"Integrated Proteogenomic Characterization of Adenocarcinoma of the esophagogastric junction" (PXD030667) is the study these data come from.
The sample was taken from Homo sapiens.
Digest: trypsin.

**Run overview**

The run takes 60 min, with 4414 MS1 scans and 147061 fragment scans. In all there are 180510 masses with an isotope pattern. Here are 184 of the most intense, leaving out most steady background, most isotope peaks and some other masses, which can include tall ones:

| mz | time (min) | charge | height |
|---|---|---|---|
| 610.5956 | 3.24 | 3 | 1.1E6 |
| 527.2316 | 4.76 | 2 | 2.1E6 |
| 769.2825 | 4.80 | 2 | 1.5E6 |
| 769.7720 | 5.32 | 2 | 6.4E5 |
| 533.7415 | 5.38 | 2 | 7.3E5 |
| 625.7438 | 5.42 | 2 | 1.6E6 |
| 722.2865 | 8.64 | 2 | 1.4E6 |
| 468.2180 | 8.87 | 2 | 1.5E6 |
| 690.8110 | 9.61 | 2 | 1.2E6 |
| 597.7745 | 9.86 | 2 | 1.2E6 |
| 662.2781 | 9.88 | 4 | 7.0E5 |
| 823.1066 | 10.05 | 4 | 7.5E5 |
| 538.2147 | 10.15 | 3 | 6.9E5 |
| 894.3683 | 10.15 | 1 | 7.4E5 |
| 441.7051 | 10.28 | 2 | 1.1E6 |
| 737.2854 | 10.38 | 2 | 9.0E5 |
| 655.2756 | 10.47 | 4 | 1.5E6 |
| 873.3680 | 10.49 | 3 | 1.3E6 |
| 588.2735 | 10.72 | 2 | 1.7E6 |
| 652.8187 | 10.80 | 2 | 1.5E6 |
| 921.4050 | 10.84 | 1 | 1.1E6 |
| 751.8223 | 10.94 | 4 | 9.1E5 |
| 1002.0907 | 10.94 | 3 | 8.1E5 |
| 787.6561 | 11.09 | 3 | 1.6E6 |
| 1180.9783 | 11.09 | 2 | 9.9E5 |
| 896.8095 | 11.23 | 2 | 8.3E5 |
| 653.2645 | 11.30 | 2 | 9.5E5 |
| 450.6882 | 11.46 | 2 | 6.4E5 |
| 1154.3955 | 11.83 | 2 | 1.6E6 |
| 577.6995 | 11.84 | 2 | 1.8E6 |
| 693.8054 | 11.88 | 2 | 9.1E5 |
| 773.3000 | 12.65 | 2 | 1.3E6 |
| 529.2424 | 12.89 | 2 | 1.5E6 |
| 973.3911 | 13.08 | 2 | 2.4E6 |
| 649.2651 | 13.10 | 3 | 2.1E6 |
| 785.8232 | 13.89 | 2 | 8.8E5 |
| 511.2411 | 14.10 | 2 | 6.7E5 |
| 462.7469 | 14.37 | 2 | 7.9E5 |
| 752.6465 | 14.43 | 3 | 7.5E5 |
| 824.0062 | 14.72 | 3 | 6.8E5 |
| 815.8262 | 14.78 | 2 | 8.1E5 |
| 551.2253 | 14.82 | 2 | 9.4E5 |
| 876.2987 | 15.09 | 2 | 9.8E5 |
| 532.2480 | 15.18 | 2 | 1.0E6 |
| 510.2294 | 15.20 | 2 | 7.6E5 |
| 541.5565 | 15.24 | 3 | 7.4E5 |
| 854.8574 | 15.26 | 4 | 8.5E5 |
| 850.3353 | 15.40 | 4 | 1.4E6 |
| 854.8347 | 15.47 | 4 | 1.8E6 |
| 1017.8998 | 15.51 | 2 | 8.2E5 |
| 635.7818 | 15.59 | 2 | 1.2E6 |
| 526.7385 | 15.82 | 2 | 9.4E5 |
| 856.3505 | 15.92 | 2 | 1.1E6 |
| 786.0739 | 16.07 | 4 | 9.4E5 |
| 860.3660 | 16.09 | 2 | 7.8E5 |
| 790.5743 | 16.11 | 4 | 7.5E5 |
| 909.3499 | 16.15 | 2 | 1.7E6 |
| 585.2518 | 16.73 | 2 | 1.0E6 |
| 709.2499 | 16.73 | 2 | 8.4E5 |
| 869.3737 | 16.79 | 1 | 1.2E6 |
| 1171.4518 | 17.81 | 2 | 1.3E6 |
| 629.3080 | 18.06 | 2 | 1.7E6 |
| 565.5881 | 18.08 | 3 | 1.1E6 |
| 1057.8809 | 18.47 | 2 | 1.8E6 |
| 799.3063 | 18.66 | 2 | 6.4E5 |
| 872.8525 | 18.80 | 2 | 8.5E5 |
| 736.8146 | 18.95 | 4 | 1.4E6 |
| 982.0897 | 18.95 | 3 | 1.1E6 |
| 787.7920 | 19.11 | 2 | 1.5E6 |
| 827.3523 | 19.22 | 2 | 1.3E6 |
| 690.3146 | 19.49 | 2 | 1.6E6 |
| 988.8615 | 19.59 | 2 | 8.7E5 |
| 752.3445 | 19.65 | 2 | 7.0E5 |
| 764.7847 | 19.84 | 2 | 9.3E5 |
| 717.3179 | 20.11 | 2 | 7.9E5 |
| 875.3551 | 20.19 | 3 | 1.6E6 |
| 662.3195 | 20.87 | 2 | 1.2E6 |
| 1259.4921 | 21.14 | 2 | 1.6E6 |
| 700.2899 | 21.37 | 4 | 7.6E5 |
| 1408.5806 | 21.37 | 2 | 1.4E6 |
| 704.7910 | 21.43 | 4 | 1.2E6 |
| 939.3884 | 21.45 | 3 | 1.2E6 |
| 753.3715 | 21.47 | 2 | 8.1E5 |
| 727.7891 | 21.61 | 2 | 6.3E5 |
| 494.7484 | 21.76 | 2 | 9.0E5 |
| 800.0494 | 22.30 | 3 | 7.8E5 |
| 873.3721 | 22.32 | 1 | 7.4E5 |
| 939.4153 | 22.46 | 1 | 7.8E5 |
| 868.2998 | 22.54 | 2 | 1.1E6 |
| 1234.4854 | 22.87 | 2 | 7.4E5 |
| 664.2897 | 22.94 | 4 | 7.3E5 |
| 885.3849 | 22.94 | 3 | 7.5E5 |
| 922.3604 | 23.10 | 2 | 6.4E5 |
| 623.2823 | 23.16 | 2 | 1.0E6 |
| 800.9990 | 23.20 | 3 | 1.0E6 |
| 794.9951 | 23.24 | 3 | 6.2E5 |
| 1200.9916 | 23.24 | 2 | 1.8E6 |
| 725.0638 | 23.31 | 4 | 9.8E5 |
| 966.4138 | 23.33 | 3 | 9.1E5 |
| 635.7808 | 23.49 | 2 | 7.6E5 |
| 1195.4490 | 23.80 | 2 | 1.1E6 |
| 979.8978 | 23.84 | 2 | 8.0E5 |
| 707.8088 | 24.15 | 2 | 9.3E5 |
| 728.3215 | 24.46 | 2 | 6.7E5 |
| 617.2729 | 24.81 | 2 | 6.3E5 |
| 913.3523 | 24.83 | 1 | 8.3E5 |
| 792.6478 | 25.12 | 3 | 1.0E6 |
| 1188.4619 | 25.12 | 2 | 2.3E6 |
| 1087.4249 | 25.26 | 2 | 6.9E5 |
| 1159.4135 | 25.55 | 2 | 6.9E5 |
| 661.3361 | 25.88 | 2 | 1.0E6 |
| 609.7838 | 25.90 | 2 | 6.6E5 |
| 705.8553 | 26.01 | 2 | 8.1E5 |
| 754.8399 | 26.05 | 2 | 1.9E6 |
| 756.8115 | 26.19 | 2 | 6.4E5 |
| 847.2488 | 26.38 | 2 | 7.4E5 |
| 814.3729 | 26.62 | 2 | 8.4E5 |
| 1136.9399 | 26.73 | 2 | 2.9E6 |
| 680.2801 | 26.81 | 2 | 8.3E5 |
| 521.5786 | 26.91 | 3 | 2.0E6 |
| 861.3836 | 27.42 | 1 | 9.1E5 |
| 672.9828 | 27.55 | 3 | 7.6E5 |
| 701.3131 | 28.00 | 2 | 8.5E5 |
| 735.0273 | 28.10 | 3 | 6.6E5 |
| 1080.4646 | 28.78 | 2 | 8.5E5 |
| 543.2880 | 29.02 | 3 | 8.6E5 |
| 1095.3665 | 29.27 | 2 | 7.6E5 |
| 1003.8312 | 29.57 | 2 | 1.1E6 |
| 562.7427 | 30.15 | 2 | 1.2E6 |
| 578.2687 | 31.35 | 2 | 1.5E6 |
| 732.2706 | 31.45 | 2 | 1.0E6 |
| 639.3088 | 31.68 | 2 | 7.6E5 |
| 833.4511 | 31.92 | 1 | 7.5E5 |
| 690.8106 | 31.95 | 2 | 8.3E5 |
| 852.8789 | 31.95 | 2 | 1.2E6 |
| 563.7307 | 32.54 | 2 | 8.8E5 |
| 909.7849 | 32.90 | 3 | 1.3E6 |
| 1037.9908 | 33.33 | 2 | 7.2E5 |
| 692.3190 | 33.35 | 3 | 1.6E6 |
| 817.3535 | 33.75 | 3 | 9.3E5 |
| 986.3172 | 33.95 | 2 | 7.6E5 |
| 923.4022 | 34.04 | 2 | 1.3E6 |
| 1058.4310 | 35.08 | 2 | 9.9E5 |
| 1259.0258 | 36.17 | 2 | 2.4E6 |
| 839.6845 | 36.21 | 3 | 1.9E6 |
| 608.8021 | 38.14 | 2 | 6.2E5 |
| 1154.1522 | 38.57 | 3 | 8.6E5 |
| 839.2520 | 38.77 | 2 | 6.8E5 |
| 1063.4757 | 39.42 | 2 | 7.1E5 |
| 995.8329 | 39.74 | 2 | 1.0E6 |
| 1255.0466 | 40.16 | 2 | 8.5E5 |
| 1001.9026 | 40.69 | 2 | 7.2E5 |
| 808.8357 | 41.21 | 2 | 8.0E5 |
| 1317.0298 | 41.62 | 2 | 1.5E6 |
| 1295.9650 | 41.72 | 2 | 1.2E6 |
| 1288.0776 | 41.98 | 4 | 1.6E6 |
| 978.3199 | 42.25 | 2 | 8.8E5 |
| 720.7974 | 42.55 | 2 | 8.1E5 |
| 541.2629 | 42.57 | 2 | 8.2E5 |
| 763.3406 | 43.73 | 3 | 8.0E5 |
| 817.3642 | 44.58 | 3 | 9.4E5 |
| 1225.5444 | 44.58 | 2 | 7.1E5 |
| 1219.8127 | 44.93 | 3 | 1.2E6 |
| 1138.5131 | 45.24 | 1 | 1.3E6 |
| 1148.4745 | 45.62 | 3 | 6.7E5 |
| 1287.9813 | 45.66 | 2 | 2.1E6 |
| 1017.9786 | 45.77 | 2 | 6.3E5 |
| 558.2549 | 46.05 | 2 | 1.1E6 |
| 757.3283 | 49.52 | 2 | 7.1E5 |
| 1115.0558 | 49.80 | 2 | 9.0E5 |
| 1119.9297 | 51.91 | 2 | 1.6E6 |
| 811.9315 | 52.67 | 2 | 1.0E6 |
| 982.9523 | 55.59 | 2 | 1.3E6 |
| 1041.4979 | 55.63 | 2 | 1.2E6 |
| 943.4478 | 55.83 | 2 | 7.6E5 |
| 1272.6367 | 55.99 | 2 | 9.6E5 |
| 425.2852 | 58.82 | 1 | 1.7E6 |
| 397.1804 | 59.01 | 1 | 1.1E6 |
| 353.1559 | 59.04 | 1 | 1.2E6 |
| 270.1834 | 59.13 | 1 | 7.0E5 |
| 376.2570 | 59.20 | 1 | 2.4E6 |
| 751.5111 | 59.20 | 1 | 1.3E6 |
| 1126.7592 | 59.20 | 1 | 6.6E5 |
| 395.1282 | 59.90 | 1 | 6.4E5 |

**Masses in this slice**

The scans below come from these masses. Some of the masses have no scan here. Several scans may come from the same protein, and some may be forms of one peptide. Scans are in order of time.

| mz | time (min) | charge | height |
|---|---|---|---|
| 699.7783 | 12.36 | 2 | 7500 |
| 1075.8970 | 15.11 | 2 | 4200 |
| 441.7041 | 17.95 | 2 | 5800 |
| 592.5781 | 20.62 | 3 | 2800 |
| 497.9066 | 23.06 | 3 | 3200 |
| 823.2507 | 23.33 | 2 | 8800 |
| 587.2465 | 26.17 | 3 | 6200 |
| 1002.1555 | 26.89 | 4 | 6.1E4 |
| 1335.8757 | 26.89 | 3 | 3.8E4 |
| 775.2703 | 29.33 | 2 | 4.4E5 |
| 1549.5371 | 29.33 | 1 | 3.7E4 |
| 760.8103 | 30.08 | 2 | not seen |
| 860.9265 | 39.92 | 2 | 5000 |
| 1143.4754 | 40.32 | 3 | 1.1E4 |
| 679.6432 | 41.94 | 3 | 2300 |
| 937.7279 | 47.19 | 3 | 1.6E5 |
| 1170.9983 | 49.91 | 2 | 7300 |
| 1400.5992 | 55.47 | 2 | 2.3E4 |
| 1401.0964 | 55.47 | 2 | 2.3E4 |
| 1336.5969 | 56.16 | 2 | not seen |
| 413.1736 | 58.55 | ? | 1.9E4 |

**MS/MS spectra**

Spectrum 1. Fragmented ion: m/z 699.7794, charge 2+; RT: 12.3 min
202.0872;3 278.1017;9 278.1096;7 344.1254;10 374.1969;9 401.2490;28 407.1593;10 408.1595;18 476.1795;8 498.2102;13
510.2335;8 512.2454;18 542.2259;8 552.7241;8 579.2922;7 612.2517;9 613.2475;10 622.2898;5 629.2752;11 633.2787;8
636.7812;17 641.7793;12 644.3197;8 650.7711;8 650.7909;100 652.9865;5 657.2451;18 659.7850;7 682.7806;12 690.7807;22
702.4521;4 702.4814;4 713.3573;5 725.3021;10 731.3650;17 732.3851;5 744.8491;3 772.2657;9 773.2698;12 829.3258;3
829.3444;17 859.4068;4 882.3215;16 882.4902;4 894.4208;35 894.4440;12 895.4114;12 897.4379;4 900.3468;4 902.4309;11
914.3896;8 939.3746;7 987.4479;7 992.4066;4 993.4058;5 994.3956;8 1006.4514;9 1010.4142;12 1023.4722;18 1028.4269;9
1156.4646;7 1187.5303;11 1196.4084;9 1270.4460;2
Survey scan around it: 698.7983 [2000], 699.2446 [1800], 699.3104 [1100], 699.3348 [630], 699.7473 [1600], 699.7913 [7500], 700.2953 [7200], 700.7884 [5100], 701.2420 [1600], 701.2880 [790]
Fragment matches: [(829.3444, "y7"), (992.4066, "y8"), (278.1096, "b3"), (407.1593, "b4"), (657.2451, "b6"), (772.2657, "b7"), (900.3468, "b8"), (1028.4269, "b9"), (401.2490, "y4-98"), (731.3650, "y7-98"), (894.4208, "y8-98"), (1023.4722, "y9-98"), (512.2454, "y9-98^2"), (552.7241, "y9-17^2"), (622.2898, "y11-98^2"), (882.3215, "b8-18"), (1010.4142, "b9-18"), (650.7909, "precursor-98^2"), (690.7807, "precursor-18^2")]
Shortlist:
1) GGYEYSDQKS(ph)GK (confidence 98%)

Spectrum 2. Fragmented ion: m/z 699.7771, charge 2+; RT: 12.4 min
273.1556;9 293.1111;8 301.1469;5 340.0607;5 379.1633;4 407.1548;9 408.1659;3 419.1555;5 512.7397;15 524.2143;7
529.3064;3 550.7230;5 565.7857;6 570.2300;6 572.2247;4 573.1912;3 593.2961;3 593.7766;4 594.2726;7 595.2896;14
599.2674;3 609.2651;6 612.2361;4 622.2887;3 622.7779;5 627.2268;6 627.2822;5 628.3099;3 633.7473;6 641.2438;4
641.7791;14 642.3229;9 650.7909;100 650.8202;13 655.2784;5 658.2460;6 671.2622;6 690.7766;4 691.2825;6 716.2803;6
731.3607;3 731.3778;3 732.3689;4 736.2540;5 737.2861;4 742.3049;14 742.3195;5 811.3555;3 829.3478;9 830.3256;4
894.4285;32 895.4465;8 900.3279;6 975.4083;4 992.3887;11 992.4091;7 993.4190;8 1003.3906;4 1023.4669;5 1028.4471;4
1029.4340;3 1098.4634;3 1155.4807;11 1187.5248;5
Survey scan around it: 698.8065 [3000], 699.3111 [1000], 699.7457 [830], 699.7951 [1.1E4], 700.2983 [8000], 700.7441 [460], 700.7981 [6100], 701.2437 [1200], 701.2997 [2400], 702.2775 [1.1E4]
The same precursor as scan 1 and at about the same time. Recurring here: scan 1's b4, b8, b9, y7 and y8.
Fragment matches: [(627.2822, "y5"), (742.3195, "y6"), (829.3478, "y7"), (992.4091, "y8"), (671.2622, "y11^2"), (407.1548, "b4"), (570.2300, "b5"), (900.3279, "b8"), (1028.4471, "b9"), (273.1556, "y3-98"), (529.3064, "y5-98"), (609.2651, "y5-18"), (731.3607, "y7-98"), (894.4285, "y8-98"), (1023.4669, "y9-98"), (593.7766, "y10-98^2"), (633.7473, "y10-18^2"), (622.2887, "y11-98^2"), (379.1633, "a4"), (650.7909, "precursor-98^2"), (690.7766, "precursor-18^2"), (691.2825, "precursor-17^2"), (293.1111, "int. YE"), (993.4190, "y8 M+1")]
Shortlist:
1) GGYEYSDQKS(ph)GK (confidence 99%)

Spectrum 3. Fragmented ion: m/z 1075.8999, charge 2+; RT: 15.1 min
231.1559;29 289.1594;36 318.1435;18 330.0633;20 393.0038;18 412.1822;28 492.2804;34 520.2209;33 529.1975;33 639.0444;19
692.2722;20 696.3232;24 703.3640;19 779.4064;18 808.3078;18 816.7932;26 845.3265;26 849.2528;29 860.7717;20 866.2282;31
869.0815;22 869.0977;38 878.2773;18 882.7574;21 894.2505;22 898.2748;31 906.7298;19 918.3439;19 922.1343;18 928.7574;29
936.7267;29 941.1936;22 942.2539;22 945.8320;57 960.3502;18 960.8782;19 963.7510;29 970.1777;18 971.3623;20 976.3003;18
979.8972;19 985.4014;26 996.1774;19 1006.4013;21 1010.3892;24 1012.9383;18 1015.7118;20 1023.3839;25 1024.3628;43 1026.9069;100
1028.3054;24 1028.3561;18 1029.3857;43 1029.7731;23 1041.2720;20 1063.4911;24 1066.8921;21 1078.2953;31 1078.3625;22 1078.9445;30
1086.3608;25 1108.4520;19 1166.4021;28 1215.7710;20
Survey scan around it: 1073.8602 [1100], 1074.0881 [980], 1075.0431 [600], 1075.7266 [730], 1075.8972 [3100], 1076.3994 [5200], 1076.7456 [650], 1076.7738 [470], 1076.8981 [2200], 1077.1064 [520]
Fragment matches: [(520.2209, "y4"), (692.2722, "y6"), (1166.4021, "y10"), (492.2804, "b4"), (703.3640, "b6"), (985.4014, "b8"), (845.3265, "y15-98^2"), (1026.9069, "precursor-98^2"), (1066.8921, "precursor-18^2")]
Shortlist:
1) YVTKPNS(ph)DDEDDGDEKED (confidence 40%)

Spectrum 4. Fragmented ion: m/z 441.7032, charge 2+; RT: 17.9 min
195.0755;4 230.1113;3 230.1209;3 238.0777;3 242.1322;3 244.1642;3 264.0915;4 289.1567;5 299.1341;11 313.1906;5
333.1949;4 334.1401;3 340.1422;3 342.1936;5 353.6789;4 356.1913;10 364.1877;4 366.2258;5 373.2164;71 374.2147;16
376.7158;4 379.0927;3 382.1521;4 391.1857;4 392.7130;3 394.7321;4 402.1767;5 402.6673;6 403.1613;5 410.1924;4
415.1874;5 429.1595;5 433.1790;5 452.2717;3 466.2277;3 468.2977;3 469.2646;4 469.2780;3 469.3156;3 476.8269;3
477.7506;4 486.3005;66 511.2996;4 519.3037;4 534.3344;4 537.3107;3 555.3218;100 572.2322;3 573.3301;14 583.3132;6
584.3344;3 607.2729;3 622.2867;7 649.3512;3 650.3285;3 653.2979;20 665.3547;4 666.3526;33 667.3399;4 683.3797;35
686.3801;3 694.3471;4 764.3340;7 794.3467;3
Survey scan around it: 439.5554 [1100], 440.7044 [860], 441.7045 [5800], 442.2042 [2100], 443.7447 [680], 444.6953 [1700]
Fragment matches: [(373.2164, "y3"), (486.3005, "y4"), (653.2979, "y5"), (391.1857, "y6^2"), (230.1113, "b2"), (356.1913, "y3-17"), (469.2780, "y4-17"), (555.3218, "y5-98"), (683.3797, "y6-98"), (764.3340, "y6-17"), (342.1936, "y6-98^2"), (299.1341, "b3-98"), (392.7130, "precursor-98^2")]
Shortlist:
1) TQS(ph)LPTR (confidence 40%)

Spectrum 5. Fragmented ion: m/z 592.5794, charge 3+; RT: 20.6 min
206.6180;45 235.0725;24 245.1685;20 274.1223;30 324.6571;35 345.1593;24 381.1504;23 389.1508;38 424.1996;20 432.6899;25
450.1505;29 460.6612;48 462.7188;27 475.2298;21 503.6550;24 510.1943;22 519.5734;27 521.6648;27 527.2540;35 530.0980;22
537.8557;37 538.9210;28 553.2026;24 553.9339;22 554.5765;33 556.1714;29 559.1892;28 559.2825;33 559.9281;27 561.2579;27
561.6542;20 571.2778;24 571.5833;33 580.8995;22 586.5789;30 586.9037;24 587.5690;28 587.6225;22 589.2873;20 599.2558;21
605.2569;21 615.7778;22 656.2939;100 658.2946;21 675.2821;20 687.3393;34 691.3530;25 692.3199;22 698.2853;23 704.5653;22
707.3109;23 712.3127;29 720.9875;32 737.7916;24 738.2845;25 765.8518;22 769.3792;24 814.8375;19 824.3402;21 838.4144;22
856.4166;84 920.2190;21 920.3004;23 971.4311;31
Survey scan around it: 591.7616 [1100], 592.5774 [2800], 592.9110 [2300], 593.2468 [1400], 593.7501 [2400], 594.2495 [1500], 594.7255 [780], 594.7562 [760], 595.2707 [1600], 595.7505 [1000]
Fragment matches: [(206.6180, "y3^2"), (527.2540, "y4"), (656.2939, "y5"), (769.3792, "y6"), (856.4166, "y7"), (971.4311, "y8"), (814.8375, "y13^2"), (235.0725, "b2"), (460.6612, "b7^2"), (658.2946, "y11-98^2"), (698.2853, "y11-18^2"), (765.8518, "y13-98^2"), (345.1593, "b3-18"), (707.3109, "b6-98"), (586.5789, "precursor-18^3"), (586.9037, "precursor-17^3"), (381.1504, "int. DHQ"), (510.1943, "int. EDHQ")]
Shortlist:
1) M(ox)SKS(ph)QFDSLEDHQK (confidence 98%)

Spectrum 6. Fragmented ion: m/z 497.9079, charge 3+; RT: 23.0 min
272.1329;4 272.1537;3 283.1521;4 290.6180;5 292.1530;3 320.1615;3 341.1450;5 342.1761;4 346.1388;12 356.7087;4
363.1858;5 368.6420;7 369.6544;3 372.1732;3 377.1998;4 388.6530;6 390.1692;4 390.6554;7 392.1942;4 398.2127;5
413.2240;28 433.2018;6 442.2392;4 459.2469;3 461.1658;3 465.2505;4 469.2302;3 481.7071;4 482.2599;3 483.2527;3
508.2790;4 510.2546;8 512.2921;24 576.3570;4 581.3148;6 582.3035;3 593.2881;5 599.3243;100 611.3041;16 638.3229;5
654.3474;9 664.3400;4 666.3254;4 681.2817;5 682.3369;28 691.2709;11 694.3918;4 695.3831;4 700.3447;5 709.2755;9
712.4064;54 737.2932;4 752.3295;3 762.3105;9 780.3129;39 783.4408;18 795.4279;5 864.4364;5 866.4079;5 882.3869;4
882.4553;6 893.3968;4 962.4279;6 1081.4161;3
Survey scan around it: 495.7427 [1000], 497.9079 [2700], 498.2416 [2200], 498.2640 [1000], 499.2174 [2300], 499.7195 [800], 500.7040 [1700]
Fragment matches: [(413.2240, "y3"), (512.2921, "y4"), (599.3243, "y5"), (712.4064, "y6"), (356.7087, "y6^2"), (783.4408, "y7"), (461.1658, "b3"), (709.2755, "b5"), (780.3129, "b6"), (390.6554, "b6^2"), (893.3968, "b7"), (581.3148, "y5-18"), (582.3035, "y5-17"), (694.3918, "y6-18"), (695.3831, "y6-17"), (363.1858, "b3-98"), (510.2546, "b4-98"), (611.3041, "b5-98"), (691.2709, "b5-18"), (346.1388, "b5-18^2"), (682.3369, "b6-98"), (762.3105, "b6-18"), (795.4279, "b7-98"), (398.2127, "b7-98^2"), (882.4553, "b8-98"), (962.4279, "b8-18"), (481.7071, "b8-18^2"), (681.2817, "a5"), (465.2505, "precursor-98^3"), (320.1615, "int. FTA")]
Shortlist:
1) RHS(ph)FTALSVTHR (confidence 99%)

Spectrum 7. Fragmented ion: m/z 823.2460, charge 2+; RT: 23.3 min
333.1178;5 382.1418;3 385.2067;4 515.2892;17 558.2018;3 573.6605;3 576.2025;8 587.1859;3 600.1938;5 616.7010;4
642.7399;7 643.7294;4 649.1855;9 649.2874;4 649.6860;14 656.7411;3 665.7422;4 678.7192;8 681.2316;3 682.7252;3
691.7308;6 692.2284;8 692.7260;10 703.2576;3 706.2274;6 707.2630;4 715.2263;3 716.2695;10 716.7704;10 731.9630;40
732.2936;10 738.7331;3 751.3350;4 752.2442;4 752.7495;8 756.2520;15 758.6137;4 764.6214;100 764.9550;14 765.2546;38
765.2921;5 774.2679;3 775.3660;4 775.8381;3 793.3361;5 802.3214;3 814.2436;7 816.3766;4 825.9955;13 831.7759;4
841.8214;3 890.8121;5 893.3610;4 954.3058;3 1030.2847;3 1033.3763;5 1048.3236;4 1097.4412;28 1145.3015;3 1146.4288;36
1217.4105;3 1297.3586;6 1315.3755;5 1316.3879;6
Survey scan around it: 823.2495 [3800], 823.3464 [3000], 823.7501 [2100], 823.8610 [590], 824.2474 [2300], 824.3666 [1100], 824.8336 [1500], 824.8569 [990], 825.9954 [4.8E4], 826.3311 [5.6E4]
Fragment matches: [(333.1178, "b4"), (576.2025, "b7"), (1030.2847, "b11"), (1145.3015, "b12"), (382.1418, "y3-18"), (558.2018, "b7-18"), (1315.3755, "b14-98"), (774.2679, "precursor-98^2"), (814.2436, "precursor-18^2"), (1316.3879, "b14-98 M+1")]
Shortlist:
1) M(ox)GGAGGEGS(ph)DDDTS(ph)LT (confidence 60%)
2) M(ox)GGAGGEGS(ph)DDDT(ph)SLT (confidence 25%)
Too few site-determining ions to place the modification firmly.

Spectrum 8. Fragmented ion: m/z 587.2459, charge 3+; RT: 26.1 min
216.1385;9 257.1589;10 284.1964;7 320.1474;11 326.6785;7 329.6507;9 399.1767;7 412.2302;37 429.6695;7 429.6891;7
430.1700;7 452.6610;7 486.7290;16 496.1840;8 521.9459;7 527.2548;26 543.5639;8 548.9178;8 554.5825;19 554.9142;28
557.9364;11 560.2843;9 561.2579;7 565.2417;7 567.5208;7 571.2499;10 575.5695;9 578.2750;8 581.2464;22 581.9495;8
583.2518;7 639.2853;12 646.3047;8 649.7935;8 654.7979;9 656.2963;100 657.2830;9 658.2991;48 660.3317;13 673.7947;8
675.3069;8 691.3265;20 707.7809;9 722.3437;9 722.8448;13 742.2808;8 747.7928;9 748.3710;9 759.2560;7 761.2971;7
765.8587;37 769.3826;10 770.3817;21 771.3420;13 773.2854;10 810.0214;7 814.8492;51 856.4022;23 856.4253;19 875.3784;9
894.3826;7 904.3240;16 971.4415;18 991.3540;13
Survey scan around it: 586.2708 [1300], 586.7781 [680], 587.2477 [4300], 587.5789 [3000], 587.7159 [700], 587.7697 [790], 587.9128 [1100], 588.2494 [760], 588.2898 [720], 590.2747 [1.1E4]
Against scan 5, this peptide measures about 16.00 Da lighter. Shared peaks include that scan's y4, y5, y6, y7, y8 and y13^2. Shifted by that mass, divided by the ion's charge: that scan's b7^2 to 452.6610.
Fragment matches: [(412.2302, "y3"), (527.2548, "y4"), (656.2963, "y5"), (769.3826, "y6"), (856.4253, "y7"), (971.4415, "y8"), (771.3420, "y12^2"), (814.8492, "y13^2"), (904.3240, "b7"), (452.6610, "b7^2"), (991.3540, "b8"), (496.1840, "b8^2"), (257.1589, "y2-18"), (658.2991, "y11-98^2"), (722.3437, "y12-98^2"), (765.8587, "y13-98^2"), (691.3265, "b6-98"), (554.5825, "precursor-98^3"), (581.2464, "precursor-18^3"), (554.9142, "precursor-98^3 M+1"), (722.8448, "y12-98^2 M+1")]
Shortlist:
1) MSKS(ph)QFDSLEDHQK (confidence 99%)

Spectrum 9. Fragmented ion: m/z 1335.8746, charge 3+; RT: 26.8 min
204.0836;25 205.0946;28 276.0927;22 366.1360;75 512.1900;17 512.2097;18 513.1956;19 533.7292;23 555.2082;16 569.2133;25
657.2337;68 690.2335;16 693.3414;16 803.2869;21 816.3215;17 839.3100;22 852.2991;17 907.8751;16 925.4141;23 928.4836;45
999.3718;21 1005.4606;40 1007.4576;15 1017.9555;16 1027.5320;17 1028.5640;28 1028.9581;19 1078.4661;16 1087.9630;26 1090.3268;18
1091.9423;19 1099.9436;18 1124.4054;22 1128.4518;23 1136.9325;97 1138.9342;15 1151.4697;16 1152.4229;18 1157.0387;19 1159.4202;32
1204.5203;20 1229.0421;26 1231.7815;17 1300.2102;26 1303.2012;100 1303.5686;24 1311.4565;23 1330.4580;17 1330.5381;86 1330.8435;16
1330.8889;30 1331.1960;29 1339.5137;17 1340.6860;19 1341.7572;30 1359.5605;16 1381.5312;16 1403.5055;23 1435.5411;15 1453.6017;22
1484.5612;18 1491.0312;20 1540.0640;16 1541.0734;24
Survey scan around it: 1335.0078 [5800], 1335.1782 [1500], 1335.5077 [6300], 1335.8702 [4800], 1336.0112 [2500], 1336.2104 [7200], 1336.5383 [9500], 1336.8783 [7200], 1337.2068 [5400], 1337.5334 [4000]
Fragment matches: [(928.4836, "y10"), (693.3414, "y14^2"), (1453.6017, "y27^2"), (1124.4054, "b19^2"), (1303.2012, "precursor-98^3")]
Shortlist:
1) YVTKPNS(ph)DDEDDGDEKEDDEEDKDDVPGPSTGGSLR (confidence 40%)
2) YVT(ph)KPNSDDEDDGDEKEDDEEDKDDVPGPSTGGSLR (confidence 20%)
Too few site-determining ions to place the modification firmly.

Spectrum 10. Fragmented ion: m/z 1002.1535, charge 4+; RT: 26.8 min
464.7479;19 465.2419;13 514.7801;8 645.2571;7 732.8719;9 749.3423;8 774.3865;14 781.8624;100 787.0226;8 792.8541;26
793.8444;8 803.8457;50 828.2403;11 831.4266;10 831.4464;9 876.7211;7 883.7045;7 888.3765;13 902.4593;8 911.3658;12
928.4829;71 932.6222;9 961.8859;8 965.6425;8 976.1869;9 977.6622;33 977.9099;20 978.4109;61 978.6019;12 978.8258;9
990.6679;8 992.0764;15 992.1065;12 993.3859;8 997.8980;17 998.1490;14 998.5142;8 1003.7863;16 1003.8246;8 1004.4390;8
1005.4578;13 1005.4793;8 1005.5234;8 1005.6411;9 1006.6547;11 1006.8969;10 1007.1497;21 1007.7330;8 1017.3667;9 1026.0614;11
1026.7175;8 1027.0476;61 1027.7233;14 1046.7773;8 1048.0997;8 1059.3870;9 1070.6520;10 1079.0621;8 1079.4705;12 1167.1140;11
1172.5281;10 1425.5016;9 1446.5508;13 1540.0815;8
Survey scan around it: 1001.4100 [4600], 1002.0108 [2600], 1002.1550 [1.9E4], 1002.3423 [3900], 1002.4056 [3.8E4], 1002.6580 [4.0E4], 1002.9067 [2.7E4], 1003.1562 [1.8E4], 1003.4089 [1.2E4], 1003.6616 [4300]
Fragment matches: [(831.4266, "y9"), (928.4829, "y10"), (464.7479, "y10^2"), (749.3423, "y21^3"), (1007.7330, "y28^3"), (911.3658, "y33^4"), (1026.7175, "b26^3"), (977.6622, "precursor-98^4"), (997.8980, "precursor-17^4"), (977.9099, "precursor-98^4 M+1"), (998.1490, "precursor-17^4 M+1")]
Shortlist:
1) YVTKPNS(ph)DDEDDGDEKEDDEEDKDDVPGPSTGGSLR (confidence 35%)
2) YVT(ph)KPNSDDEDDGDEKEDDEEDKDDVPGPSTGGSLR (confidence 15%)
3) Y(ph)VTKPNSDDEDDGDEKEDDEEDKDDVPGPSTGGSLR (confidence 10%)
Too few site-determining ions to place the modification firmly.

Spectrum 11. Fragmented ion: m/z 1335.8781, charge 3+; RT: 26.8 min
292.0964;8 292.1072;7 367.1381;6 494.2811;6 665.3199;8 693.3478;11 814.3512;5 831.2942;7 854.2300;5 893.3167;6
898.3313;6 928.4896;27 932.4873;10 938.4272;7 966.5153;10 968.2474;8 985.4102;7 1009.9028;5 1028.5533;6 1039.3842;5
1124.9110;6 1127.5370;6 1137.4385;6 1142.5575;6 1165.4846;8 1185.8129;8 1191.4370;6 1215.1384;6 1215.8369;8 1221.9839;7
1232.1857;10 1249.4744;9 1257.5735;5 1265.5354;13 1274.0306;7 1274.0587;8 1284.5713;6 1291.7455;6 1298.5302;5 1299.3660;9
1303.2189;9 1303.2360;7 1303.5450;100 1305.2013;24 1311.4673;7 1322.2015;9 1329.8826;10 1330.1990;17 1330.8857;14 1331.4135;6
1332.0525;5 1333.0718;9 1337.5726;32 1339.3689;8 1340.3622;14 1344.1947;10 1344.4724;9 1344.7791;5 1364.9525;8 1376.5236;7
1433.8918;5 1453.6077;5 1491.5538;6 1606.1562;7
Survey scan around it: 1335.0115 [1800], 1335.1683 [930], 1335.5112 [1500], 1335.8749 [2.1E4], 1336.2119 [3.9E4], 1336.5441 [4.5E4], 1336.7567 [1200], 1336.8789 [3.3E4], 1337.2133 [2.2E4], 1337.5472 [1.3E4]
Fragment matches: [(928.4896, "y10"), (693.3478, "y14^2"), (1274.0587, "y24^2"), (1453.6077, "y27^2"), (985.4102, "b8"), (1265.5354, "y24-17^2"), (1303.2189, "precursor-98^3"), (1329.8826, "precursor-18^3"), (1330.1990, "precursor-17^3")]
Shortlist:
1) YVTKPNS(ph)DDEDDGDEKEDDEEDKDDVPGPSTGGSLR (confidence 30%)
2) YVT(ph)KPNSDDEDDGDEKEDDEEDKDDVPGPSTGGSLR (confidence 20%)
3) Y(ph)VTKPNSDDEDDGDEKEDDEEDKDDVPGPSTGGSLR (confidence 5%)
Too few site-determining ions to place the modification firmly.

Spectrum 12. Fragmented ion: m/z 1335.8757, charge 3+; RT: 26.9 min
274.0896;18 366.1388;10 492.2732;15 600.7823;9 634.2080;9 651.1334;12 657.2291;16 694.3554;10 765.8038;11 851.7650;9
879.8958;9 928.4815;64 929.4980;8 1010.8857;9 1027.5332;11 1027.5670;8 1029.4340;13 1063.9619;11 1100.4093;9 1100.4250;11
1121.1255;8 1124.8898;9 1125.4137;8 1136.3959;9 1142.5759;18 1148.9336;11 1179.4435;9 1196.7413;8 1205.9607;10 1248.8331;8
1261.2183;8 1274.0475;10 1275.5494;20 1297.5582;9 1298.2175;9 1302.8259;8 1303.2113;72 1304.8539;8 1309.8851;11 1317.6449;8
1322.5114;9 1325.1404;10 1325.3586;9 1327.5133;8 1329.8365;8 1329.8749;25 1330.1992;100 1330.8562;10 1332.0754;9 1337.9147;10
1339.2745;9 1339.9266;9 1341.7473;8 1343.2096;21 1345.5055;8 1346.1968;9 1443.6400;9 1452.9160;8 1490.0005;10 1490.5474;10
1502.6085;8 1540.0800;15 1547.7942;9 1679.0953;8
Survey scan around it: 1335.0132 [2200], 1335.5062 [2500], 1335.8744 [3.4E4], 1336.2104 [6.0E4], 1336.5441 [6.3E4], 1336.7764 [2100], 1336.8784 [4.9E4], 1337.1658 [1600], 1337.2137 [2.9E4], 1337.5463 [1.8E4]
Fragment matches: [(928.4815, "y10"), (1142.5759, "y12"), (1274.0475, "y24^2"), (1100.4250, "b9"), (1303.2113, "precursor-98^3"), (1329.8749, "precursor-18^3"), (1330.1992, "precursor-17^3")]
Shortlist:
1) YVTKPNS(ph)DDEDDGDEKEDDEEDKDDVPGPSTGGSLR (confidence 50%)
2) YVT(ph)KPNSDDEDDGDEKEDDEEDKDDVPGPSTGGSLR (confidence 10%)
Too few site-determining ions to place the modification firmly.

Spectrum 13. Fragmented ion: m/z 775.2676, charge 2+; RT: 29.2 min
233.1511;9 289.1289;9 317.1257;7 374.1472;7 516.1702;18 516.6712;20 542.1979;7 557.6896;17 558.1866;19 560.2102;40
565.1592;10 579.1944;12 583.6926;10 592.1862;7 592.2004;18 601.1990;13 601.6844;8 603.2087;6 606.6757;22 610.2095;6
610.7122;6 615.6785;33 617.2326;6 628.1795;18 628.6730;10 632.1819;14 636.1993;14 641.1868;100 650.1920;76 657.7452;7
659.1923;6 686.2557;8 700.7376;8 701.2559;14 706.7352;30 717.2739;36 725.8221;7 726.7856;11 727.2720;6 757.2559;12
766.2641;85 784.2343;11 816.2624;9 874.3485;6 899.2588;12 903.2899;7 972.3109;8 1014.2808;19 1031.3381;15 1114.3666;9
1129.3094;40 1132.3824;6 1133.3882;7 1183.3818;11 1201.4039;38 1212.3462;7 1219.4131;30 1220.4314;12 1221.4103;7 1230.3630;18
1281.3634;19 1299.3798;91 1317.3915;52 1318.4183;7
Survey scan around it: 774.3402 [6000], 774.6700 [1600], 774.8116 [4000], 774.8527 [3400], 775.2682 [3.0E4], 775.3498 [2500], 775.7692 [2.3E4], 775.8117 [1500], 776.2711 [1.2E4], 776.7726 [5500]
Fragment matches: [(233.1511, "y2"), (317.1257, "b4"), (374.1472, "b5"), (560.2102, "b7"), (617.2326, "b8"), (784.2343, "b9"), (899.2588, "b10"), (1014.2808, "b11"), (1129.3094, "b12"), (1230.3630, "b13"), (1317.3915, "b14"), (972.3109, "y9-18"), (542.1979, "b7-18"), (686.2557, "b9-98"), (1031.3381, "b12-98"), (1132.3824, "b13-98"), (1212.3462, "b13-18"), (1219.4131, "b14-98"), (1299.3798, "b14-18"), (766.2641, "precursor-18^2"), (1133.3882, "b13-98 M+1")]
Shortlist:
1) MGGAGGEGS(ph)DDDTSLT (confidence 98%)

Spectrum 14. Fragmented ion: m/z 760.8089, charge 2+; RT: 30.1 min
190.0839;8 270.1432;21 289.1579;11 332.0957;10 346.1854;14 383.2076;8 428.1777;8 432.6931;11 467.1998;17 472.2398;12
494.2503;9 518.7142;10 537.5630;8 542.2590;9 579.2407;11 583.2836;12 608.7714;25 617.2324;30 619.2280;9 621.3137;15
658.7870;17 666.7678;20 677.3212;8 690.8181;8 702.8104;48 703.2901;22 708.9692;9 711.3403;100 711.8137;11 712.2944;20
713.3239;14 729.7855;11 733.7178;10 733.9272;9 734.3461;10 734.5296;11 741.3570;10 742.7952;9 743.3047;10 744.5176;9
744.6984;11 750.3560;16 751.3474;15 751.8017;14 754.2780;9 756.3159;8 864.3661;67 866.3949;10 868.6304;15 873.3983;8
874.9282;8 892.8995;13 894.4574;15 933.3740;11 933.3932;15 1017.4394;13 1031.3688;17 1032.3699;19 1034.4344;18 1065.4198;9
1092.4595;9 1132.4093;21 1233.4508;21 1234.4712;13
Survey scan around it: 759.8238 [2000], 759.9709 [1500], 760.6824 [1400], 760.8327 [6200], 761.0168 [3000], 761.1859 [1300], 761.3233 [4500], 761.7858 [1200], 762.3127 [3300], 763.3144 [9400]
Fragment matches: [(864.3661, "y7"), (1031.3688, "y8"), (1132.4093, "y9"), (1233.4508, "y10"), (617.2324, "y10^2"), (666.7678, "y11^2"), (933.3932, "y8-98"), (467.1998, "y8-98^2"), (1034.4344, "y9-98"), (270.1432, "b3-18"), (472.2398, "b5-18"), (711.8137, "precursor-98^2"), (751.8017, "precursor-18^2"), (428.1777, "int. PQSD"), (1032.3699, "y8 M+1")]
Shortlist:
1) TSVTTS(ph)PQSDMMR (confidence 90%)

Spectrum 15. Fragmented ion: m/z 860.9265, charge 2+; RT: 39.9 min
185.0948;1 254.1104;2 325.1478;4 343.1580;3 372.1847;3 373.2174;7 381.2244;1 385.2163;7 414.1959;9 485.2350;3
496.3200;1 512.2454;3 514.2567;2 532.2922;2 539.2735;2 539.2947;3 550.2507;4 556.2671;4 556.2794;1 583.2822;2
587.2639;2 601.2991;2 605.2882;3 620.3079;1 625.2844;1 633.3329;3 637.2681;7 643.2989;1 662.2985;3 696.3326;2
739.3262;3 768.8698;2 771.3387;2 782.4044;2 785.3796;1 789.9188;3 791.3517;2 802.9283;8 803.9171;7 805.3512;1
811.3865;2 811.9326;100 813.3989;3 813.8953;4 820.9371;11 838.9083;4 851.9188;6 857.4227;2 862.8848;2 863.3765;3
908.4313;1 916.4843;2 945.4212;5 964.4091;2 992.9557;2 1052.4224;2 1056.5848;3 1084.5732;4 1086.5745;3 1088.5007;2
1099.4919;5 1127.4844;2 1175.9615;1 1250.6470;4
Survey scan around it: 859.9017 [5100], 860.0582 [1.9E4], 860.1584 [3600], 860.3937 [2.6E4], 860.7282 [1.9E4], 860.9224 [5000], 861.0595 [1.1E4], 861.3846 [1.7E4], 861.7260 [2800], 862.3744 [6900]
Fragment matches: [(373.2174, "y3"), (637.2681, "y5"), (805.3512, "y7"), (1088.5007, "y10"), (385.2163, "b3"), (633.3329, "b5"), (916.4843, "b8"), (1084.5732, "b10"), (539.2947, "y5-98"), (1250.6470, "b12-98"), (1056.5848, "a10"), (811.9326, "precursor-98^2"), (851.9188, "precursor-18^2")]
Shortlist:
1) RIDFTPVSPAPS(ph)PTR (confidence 90%)

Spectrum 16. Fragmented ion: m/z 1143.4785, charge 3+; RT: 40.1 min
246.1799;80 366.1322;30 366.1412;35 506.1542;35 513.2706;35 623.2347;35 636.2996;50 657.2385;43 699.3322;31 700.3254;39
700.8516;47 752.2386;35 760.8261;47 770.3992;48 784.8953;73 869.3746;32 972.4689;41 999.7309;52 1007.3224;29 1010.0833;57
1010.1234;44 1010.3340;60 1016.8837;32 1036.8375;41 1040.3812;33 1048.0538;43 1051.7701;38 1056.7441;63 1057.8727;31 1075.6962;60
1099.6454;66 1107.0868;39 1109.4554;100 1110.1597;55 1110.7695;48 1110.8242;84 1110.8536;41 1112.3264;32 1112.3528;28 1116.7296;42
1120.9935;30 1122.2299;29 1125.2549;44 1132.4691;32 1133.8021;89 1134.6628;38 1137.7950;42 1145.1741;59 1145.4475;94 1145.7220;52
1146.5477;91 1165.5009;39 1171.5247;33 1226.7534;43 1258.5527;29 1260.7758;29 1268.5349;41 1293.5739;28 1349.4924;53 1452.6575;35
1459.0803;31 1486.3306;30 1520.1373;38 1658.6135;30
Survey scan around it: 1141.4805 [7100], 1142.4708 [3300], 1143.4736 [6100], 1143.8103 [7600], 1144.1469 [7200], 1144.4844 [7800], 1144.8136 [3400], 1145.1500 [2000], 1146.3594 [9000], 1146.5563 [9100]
Fragment matches: no assignments
Shortlist: none found

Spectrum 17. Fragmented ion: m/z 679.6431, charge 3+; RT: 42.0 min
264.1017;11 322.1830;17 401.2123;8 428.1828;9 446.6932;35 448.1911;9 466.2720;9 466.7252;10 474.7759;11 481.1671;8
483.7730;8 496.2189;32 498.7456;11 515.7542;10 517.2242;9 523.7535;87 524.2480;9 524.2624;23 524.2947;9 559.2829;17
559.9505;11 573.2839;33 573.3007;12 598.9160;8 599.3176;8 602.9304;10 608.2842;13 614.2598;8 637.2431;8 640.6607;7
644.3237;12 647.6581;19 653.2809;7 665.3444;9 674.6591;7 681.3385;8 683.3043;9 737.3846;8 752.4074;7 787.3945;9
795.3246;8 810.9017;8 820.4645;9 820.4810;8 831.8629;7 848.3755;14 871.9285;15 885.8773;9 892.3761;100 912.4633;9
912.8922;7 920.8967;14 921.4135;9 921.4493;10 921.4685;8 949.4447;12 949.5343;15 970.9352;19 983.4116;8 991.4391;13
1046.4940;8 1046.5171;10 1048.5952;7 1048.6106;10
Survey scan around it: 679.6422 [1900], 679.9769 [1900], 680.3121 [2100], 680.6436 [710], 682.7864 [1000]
Fragment matches: [(322.1830, "y2"), (795.3246, "y6"), (892.3761, "y7"), (446.6932, "y7^2"), (991.4391, "y8"), (496.2189, "y8^2"), (920.8967, "y15^2"), (1046.4940, "b9"), (523.7535, "b9^2"), (573.2839, "b10^2"), (871.9285, "y15-98^2"), (921.4685, "y16-98^2"), (820.4645, "b8-98"), (474.7759, "b9-98^2"), (524.2947, "b10-98^2")]
Shortlist:
1) PVLGRES(ph)VQVPDDQDFR (confidence 90%)

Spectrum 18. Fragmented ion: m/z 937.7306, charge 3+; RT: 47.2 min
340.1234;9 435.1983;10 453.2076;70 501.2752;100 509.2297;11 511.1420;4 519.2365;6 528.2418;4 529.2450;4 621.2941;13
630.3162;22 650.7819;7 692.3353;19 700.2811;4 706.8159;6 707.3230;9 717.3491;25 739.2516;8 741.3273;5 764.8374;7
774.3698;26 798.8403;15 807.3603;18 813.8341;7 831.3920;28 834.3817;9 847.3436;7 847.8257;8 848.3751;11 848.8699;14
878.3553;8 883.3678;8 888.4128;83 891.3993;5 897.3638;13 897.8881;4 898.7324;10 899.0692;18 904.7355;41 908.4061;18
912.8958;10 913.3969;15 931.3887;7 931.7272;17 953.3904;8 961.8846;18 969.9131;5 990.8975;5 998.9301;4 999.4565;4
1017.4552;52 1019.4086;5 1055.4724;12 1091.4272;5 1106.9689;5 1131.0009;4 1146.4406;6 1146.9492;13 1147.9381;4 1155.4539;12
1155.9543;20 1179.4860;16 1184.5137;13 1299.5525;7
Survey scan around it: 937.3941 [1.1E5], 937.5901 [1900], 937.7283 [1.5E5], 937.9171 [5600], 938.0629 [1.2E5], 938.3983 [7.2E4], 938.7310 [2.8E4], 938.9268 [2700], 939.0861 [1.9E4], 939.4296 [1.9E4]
Fragment matches: [(435.1983, "y3"), (1299.5525, "y11"), (706.8159, "y12^2"), (700.2811, "b13^2"), (883.3678, "b17-98^2"), (931.7272, "precursor-18^3"), (707.3230, "y12^2 M+1")]
Shortlist:
1) QSNRSESTDS(ph)LGGLS(ph)PSEVTAIQC(cam)K (confidence 10%)
2) QSNRS(ph)ESTDSLGGLS(ph)PSEVTAIQC(cam)K (confidence 5%)
3) QSNRSES(ph)TDSLGGLS(ph)PSEVTAIQC(cam)K (confidence 5%)
4) QS(ph)NRSESTDSLGGLS(ph)PSEVTAIQC(cam)K (confidence 5%)
Too few site-determining ions to place the modification firmly.

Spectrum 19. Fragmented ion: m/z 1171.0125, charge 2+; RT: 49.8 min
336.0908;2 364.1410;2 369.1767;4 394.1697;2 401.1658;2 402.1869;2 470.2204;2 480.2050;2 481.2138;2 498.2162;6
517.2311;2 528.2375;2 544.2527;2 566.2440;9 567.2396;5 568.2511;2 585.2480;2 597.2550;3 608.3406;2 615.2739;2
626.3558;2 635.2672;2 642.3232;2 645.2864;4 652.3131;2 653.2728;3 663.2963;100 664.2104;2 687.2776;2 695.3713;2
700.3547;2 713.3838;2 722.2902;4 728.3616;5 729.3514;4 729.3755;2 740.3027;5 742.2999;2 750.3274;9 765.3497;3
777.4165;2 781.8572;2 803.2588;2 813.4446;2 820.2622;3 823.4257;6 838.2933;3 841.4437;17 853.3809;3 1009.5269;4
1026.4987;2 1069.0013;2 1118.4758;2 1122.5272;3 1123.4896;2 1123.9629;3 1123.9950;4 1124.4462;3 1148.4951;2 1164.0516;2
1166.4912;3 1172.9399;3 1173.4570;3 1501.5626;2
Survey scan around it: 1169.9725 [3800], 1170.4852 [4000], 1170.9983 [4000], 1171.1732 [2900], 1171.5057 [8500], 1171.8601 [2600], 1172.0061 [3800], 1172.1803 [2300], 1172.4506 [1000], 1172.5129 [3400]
Fragment matches: [(566.2440, "y5"), (663.2963, "y6"), (750.3274, "y7"), (626.3558, "b7"), (713.3838, "b8"), (841.4437, "b10"), (1009.5269, "b12"), (645.2864, "y6-18"), (608.3406, "b7-18"), (695.3713, "b8-18"), (823.4257, "b10-18"), (813.4446, "a10"), (369.1767, "int. SSPP"), (401.1658, "int. PSSE"), (498.2162, "int. PPSSE"), (664.2104, "int. PAS(ph)PAC(cam)")]
Shortlist:
1) LLSPAGSSGAPAS(ph)PAC(cam)SSPPSSEF (confidence 85%)

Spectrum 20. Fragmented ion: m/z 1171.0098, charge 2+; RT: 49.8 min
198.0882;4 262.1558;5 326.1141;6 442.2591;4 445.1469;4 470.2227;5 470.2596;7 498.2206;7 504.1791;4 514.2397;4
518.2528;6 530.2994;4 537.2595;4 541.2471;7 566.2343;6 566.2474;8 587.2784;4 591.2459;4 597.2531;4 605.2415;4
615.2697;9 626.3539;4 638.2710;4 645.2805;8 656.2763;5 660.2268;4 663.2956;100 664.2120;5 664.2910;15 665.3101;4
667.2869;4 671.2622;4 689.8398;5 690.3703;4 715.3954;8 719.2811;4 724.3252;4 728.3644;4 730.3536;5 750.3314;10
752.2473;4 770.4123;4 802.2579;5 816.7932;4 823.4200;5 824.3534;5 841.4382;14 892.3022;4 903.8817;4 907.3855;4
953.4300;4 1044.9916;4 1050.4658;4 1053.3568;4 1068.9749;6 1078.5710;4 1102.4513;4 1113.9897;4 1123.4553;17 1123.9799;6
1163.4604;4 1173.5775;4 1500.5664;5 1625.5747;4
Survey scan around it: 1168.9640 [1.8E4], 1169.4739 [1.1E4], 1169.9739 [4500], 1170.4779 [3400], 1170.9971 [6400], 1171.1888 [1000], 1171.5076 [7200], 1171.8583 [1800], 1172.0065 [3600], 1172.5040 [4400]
The same precursor as scan 19 and at about the same time. Shared peaks include scan 19's b7, b10, y5, y6 and y7.
Fragment matches: [(566.2474, "y5"), (663.2956, "y6"), (750.3314, "y7"), (1500.5664, "y14"), (626.3539, "b7"), (770.4123, "b9"), (841.4382, "b10"), (645.2805, "y6-18"), (823.4200, "b10-18"), (1078.5710, "b13-98"), (498.2206, "int. PPSSE"), (664.2120, "int. PAS(ph)PAC(cam)")]
Shortlist:
1) LLSPAGSSGAPAS(ph)PAC(cam)SSPPSSEF (confidence 80%)
2) LLSPAGSSGAPASPAC(cam)S(ph)SPPSSEF (confidence 5%)
Too few site-determining ions to place the modification firmly.

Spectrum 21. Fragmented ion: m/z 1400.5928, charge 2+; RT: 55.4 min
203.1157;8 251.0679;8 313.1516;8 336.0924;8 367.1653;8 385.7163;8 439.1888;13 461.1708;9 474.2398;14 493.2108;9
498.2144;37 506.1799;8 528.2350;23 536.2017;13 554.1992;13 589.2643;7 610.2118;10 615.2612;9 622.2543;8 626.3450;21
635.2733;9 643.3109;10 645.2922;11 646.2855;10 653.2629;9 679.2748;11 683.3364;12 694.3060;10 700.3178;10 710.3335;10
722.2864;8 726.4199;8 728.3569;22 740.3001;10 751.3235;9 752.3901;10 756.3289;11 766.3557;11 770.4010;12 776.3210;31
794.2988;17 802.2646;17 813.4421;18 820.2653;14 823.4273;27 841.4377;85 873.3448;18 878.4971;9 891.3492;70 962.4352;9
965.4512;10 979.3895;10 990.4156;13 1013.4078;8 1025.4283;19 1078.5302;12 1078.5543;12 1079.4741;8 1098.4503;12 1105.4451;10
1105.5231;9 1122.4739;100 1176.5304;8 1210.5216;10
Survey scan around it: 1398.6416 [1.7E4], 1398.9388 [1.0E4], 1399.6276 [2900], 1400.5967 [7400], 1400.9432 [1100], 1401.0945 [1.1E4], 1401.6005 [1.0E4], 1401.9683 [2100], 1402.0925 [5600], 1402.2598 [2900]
Relative to scan 19, this peptide measures about 459.16 Da heavier. Shared peaks include that scan's b7 and b10. Shifted by that mass: that scan's y6 to 1122.4739 (y10 here).
Fragment matches: [(1025.4283, "y9"), (1122.4739, "y10"), (626.3450, "b7"), (770.4010, "b9"), (841.4377, "b10"), (1176.5304, "b13"), (461.1708, "y4-17"), (1105.4451, "y10-17"), (752.3901, "b9-18"), (823.4273, "b10-18"), (1078.5543, "b13-98"), (813.4421, "a10"), (313.1516, "int. SPAG"), (336.0924, "int. PAS(ph)"), (493.2108, "int. FMDV"), (498.2144, "int. PPSSE"), (679.2748, "int. PSSEFM")]
Shortlist:
1) LLSPAGSSGAPAS(ph)PAC(cam)SSPPSSEFMDVN (confidence 55%)

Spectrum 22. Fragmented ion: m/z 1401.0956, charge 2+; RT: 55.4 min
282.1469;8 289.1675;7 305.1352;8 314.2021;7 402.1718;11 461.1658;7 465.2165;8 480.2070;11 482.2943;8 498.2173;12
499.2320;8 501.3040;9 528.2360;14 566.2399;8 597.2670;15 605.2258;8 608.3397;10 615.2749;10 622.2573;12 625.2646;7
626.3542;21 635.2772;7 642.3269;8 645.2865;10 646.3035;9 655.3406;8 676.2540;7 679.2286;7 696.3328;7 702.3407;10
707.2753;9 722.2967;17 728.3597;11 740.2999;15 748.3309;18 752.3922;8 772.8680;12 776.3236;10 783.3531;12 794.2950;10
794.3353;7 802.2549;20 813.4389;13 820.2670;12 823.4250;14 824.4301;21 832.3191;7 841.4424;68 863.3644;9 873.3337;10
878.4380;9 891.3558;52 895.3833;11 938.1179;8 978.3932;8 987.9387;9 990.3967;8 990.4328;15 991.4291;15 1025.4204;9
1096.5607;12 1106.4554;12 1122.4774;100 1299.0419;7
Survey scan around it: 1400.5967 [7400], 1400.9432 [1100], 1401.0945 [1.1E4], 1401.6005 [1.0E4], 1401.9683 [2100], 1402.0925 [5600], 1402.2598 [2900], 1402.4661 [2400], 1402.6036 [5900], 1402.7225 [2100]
Fragment matches: [(625.2646, "y5"), (1025.4204, "y9"), (1122.4774, "y10"), (314.2021, "b3"), (482.2943, "b5"), (626.3542, "b7"), (841.4424, "b10"), (1096.5607, "b13"), (461.1658, "y4-17"), (608.3397, "b7-18"), (752.3922, "b9-18"), (823.4250, "b10-18"), (282.1469, "int. PPS"), (498.2173, "int. PPSSE"), (645.2865, "int. PPSSEF"), (824.4301, "b10-18 M+1")]
Shortlist:
1) LLSPAGSSGAPASPAC(cam)SS(ph)PPSSEFMDVN at M+1 (confidence 70%)
2) LLSPAGSSGAPASPAC(cam)S(ph)SPPSSEFMDVN at M+1 (confidence 15%)
Too few site-determining ions to place the modification firmly.

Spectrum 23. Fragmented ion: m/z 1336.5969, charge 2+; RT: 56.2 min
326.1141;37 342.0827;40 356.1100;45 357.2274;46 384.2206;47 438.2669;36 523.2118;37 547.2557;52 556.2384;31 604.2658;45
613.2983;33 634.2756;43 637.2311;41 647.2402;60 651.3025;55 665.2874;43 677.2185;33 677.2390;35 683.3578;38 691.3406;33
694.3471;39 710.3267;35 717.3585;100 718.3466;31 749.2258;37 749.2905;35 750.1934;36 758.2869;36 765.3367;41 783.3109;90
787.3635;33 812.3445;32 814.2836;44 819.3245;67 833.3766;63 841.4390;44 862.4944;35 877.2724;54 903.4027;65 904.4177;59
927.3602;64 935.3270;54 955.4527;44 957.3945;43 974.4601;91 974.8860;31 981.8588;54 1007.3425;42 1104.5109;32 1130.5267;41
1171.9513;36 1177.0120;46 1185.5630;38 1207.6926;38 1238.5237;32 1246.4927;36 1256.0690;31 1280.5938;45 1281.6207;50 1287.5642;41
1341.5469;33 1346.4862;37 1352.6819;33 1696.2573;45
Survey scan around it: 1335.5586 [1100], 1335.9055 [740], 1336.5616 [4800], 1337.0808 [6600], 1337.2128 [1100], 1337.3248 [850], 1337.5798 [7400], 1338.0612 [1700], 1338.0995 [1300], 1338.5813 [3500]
Fragment matches: no assignments
Shortlist: unidentified

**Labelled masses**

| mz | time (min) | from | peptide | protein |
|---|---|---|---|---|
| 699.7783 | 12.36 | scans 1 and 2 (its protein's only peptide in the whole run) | GGYEYSDQKS(ph)GK | MXRA8 (rests on one peptide) |
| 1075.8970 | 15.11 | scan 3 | YVTKPNS(ph)DDEDDGDEKED (only a guess) | USP11, if the peptide is right |
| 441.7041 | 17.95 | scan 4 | TQS(ph)LPTR (only a guess) | COL14A1 (or a close relative), if the peptide is right |
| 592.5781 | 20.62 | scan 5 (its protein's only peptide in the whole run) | M(ox)SKS(ph)QFDSLEDHQK | DNAJC25 (rests on one peptide) |
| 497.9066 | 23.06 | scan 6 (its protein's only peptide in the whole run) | RHS(ph)FTALSVTHR | SH3RF3 (rests on one peptide) |
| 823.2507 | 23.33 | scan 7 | M(ox)GGAGGEGS(ph)DDDTS(ph)LT (site uncertain) | STARD10 |
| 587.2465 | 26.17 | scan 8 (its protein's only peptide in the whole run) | MSKS(ph)QFDSLEDHQK | DNAJC25 (rests on one peptide) |
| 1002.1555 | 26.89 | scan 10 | YVTKPNS(ph)DDEDDGDEKEDDEEDKDDVPGPSTGGSLR (only a guess) | USP11, if the peptide is right |
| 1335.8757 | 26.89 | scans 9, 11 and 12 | YVTKPNS(ph)DDEDDGDEKEDDEEDKDDVPGPSTGGSLR (uncertain) | USP11, if the peptide is right |
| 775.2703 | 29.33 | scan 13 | MGGAGGEGS(ph)DDDTSLT | STARD10 |
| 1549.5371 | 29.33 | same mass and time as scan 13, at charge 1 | MGGAGGEGS(ph)DDDTSLT | STARD10 |
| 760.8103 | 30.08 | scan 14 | TSVTTS(ph)PQSDMMR | MCM3AP |
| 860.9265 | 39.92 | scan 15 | RIDFTPVSPAPS(ph)PTR | PABIR2 |
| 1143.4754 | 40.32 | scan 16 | unlabelled | - |
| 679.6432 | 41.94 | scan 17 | PVLGRES(ph)VQVPDDQDFR | STARD10 |
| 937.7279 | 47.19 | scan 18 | QSNRSESTDS(ph)LGGLS(ph)PSEVTAIQC(cam)K (only a guess) | MCM3AP, if the peptide is right |
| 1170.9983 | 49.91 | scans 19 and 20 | LLSPAGSSGAPAS(ph)PAC(cam)SSPPSSEF | USP11 |
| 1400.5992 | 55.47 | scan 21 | LLSPAGSSGAPAS(ph)PAC(cam)SSPPSSEFMDVN (uncertain) | USP11, if the peptide is right |
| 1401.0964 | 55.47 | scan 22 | LLSPAGSSGAPASPAC(cam)SS(ph)PPSSEFMDVN at M+1 (site uncertain) | USP11 |
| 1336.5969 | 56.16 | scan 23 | unlabelled | - |
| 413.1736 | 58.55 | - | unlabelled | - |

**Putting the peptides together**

- Scans 7, 13 and 17: 2 peptides of START domain-containing protein 10 (STARD10, Q9Y365). These scans cover residues 15-31 and 276-291 of its 291 residues.
- Scans 19, 20 and 22: 2 peptides of Ubiquitin carboxyl-terminal hydrolase 11 (USP11, P51784). These scans cover residues 936-963 of its 963 residues. Scans 3, 9, 10, 11, 12 and 21 may belong here too.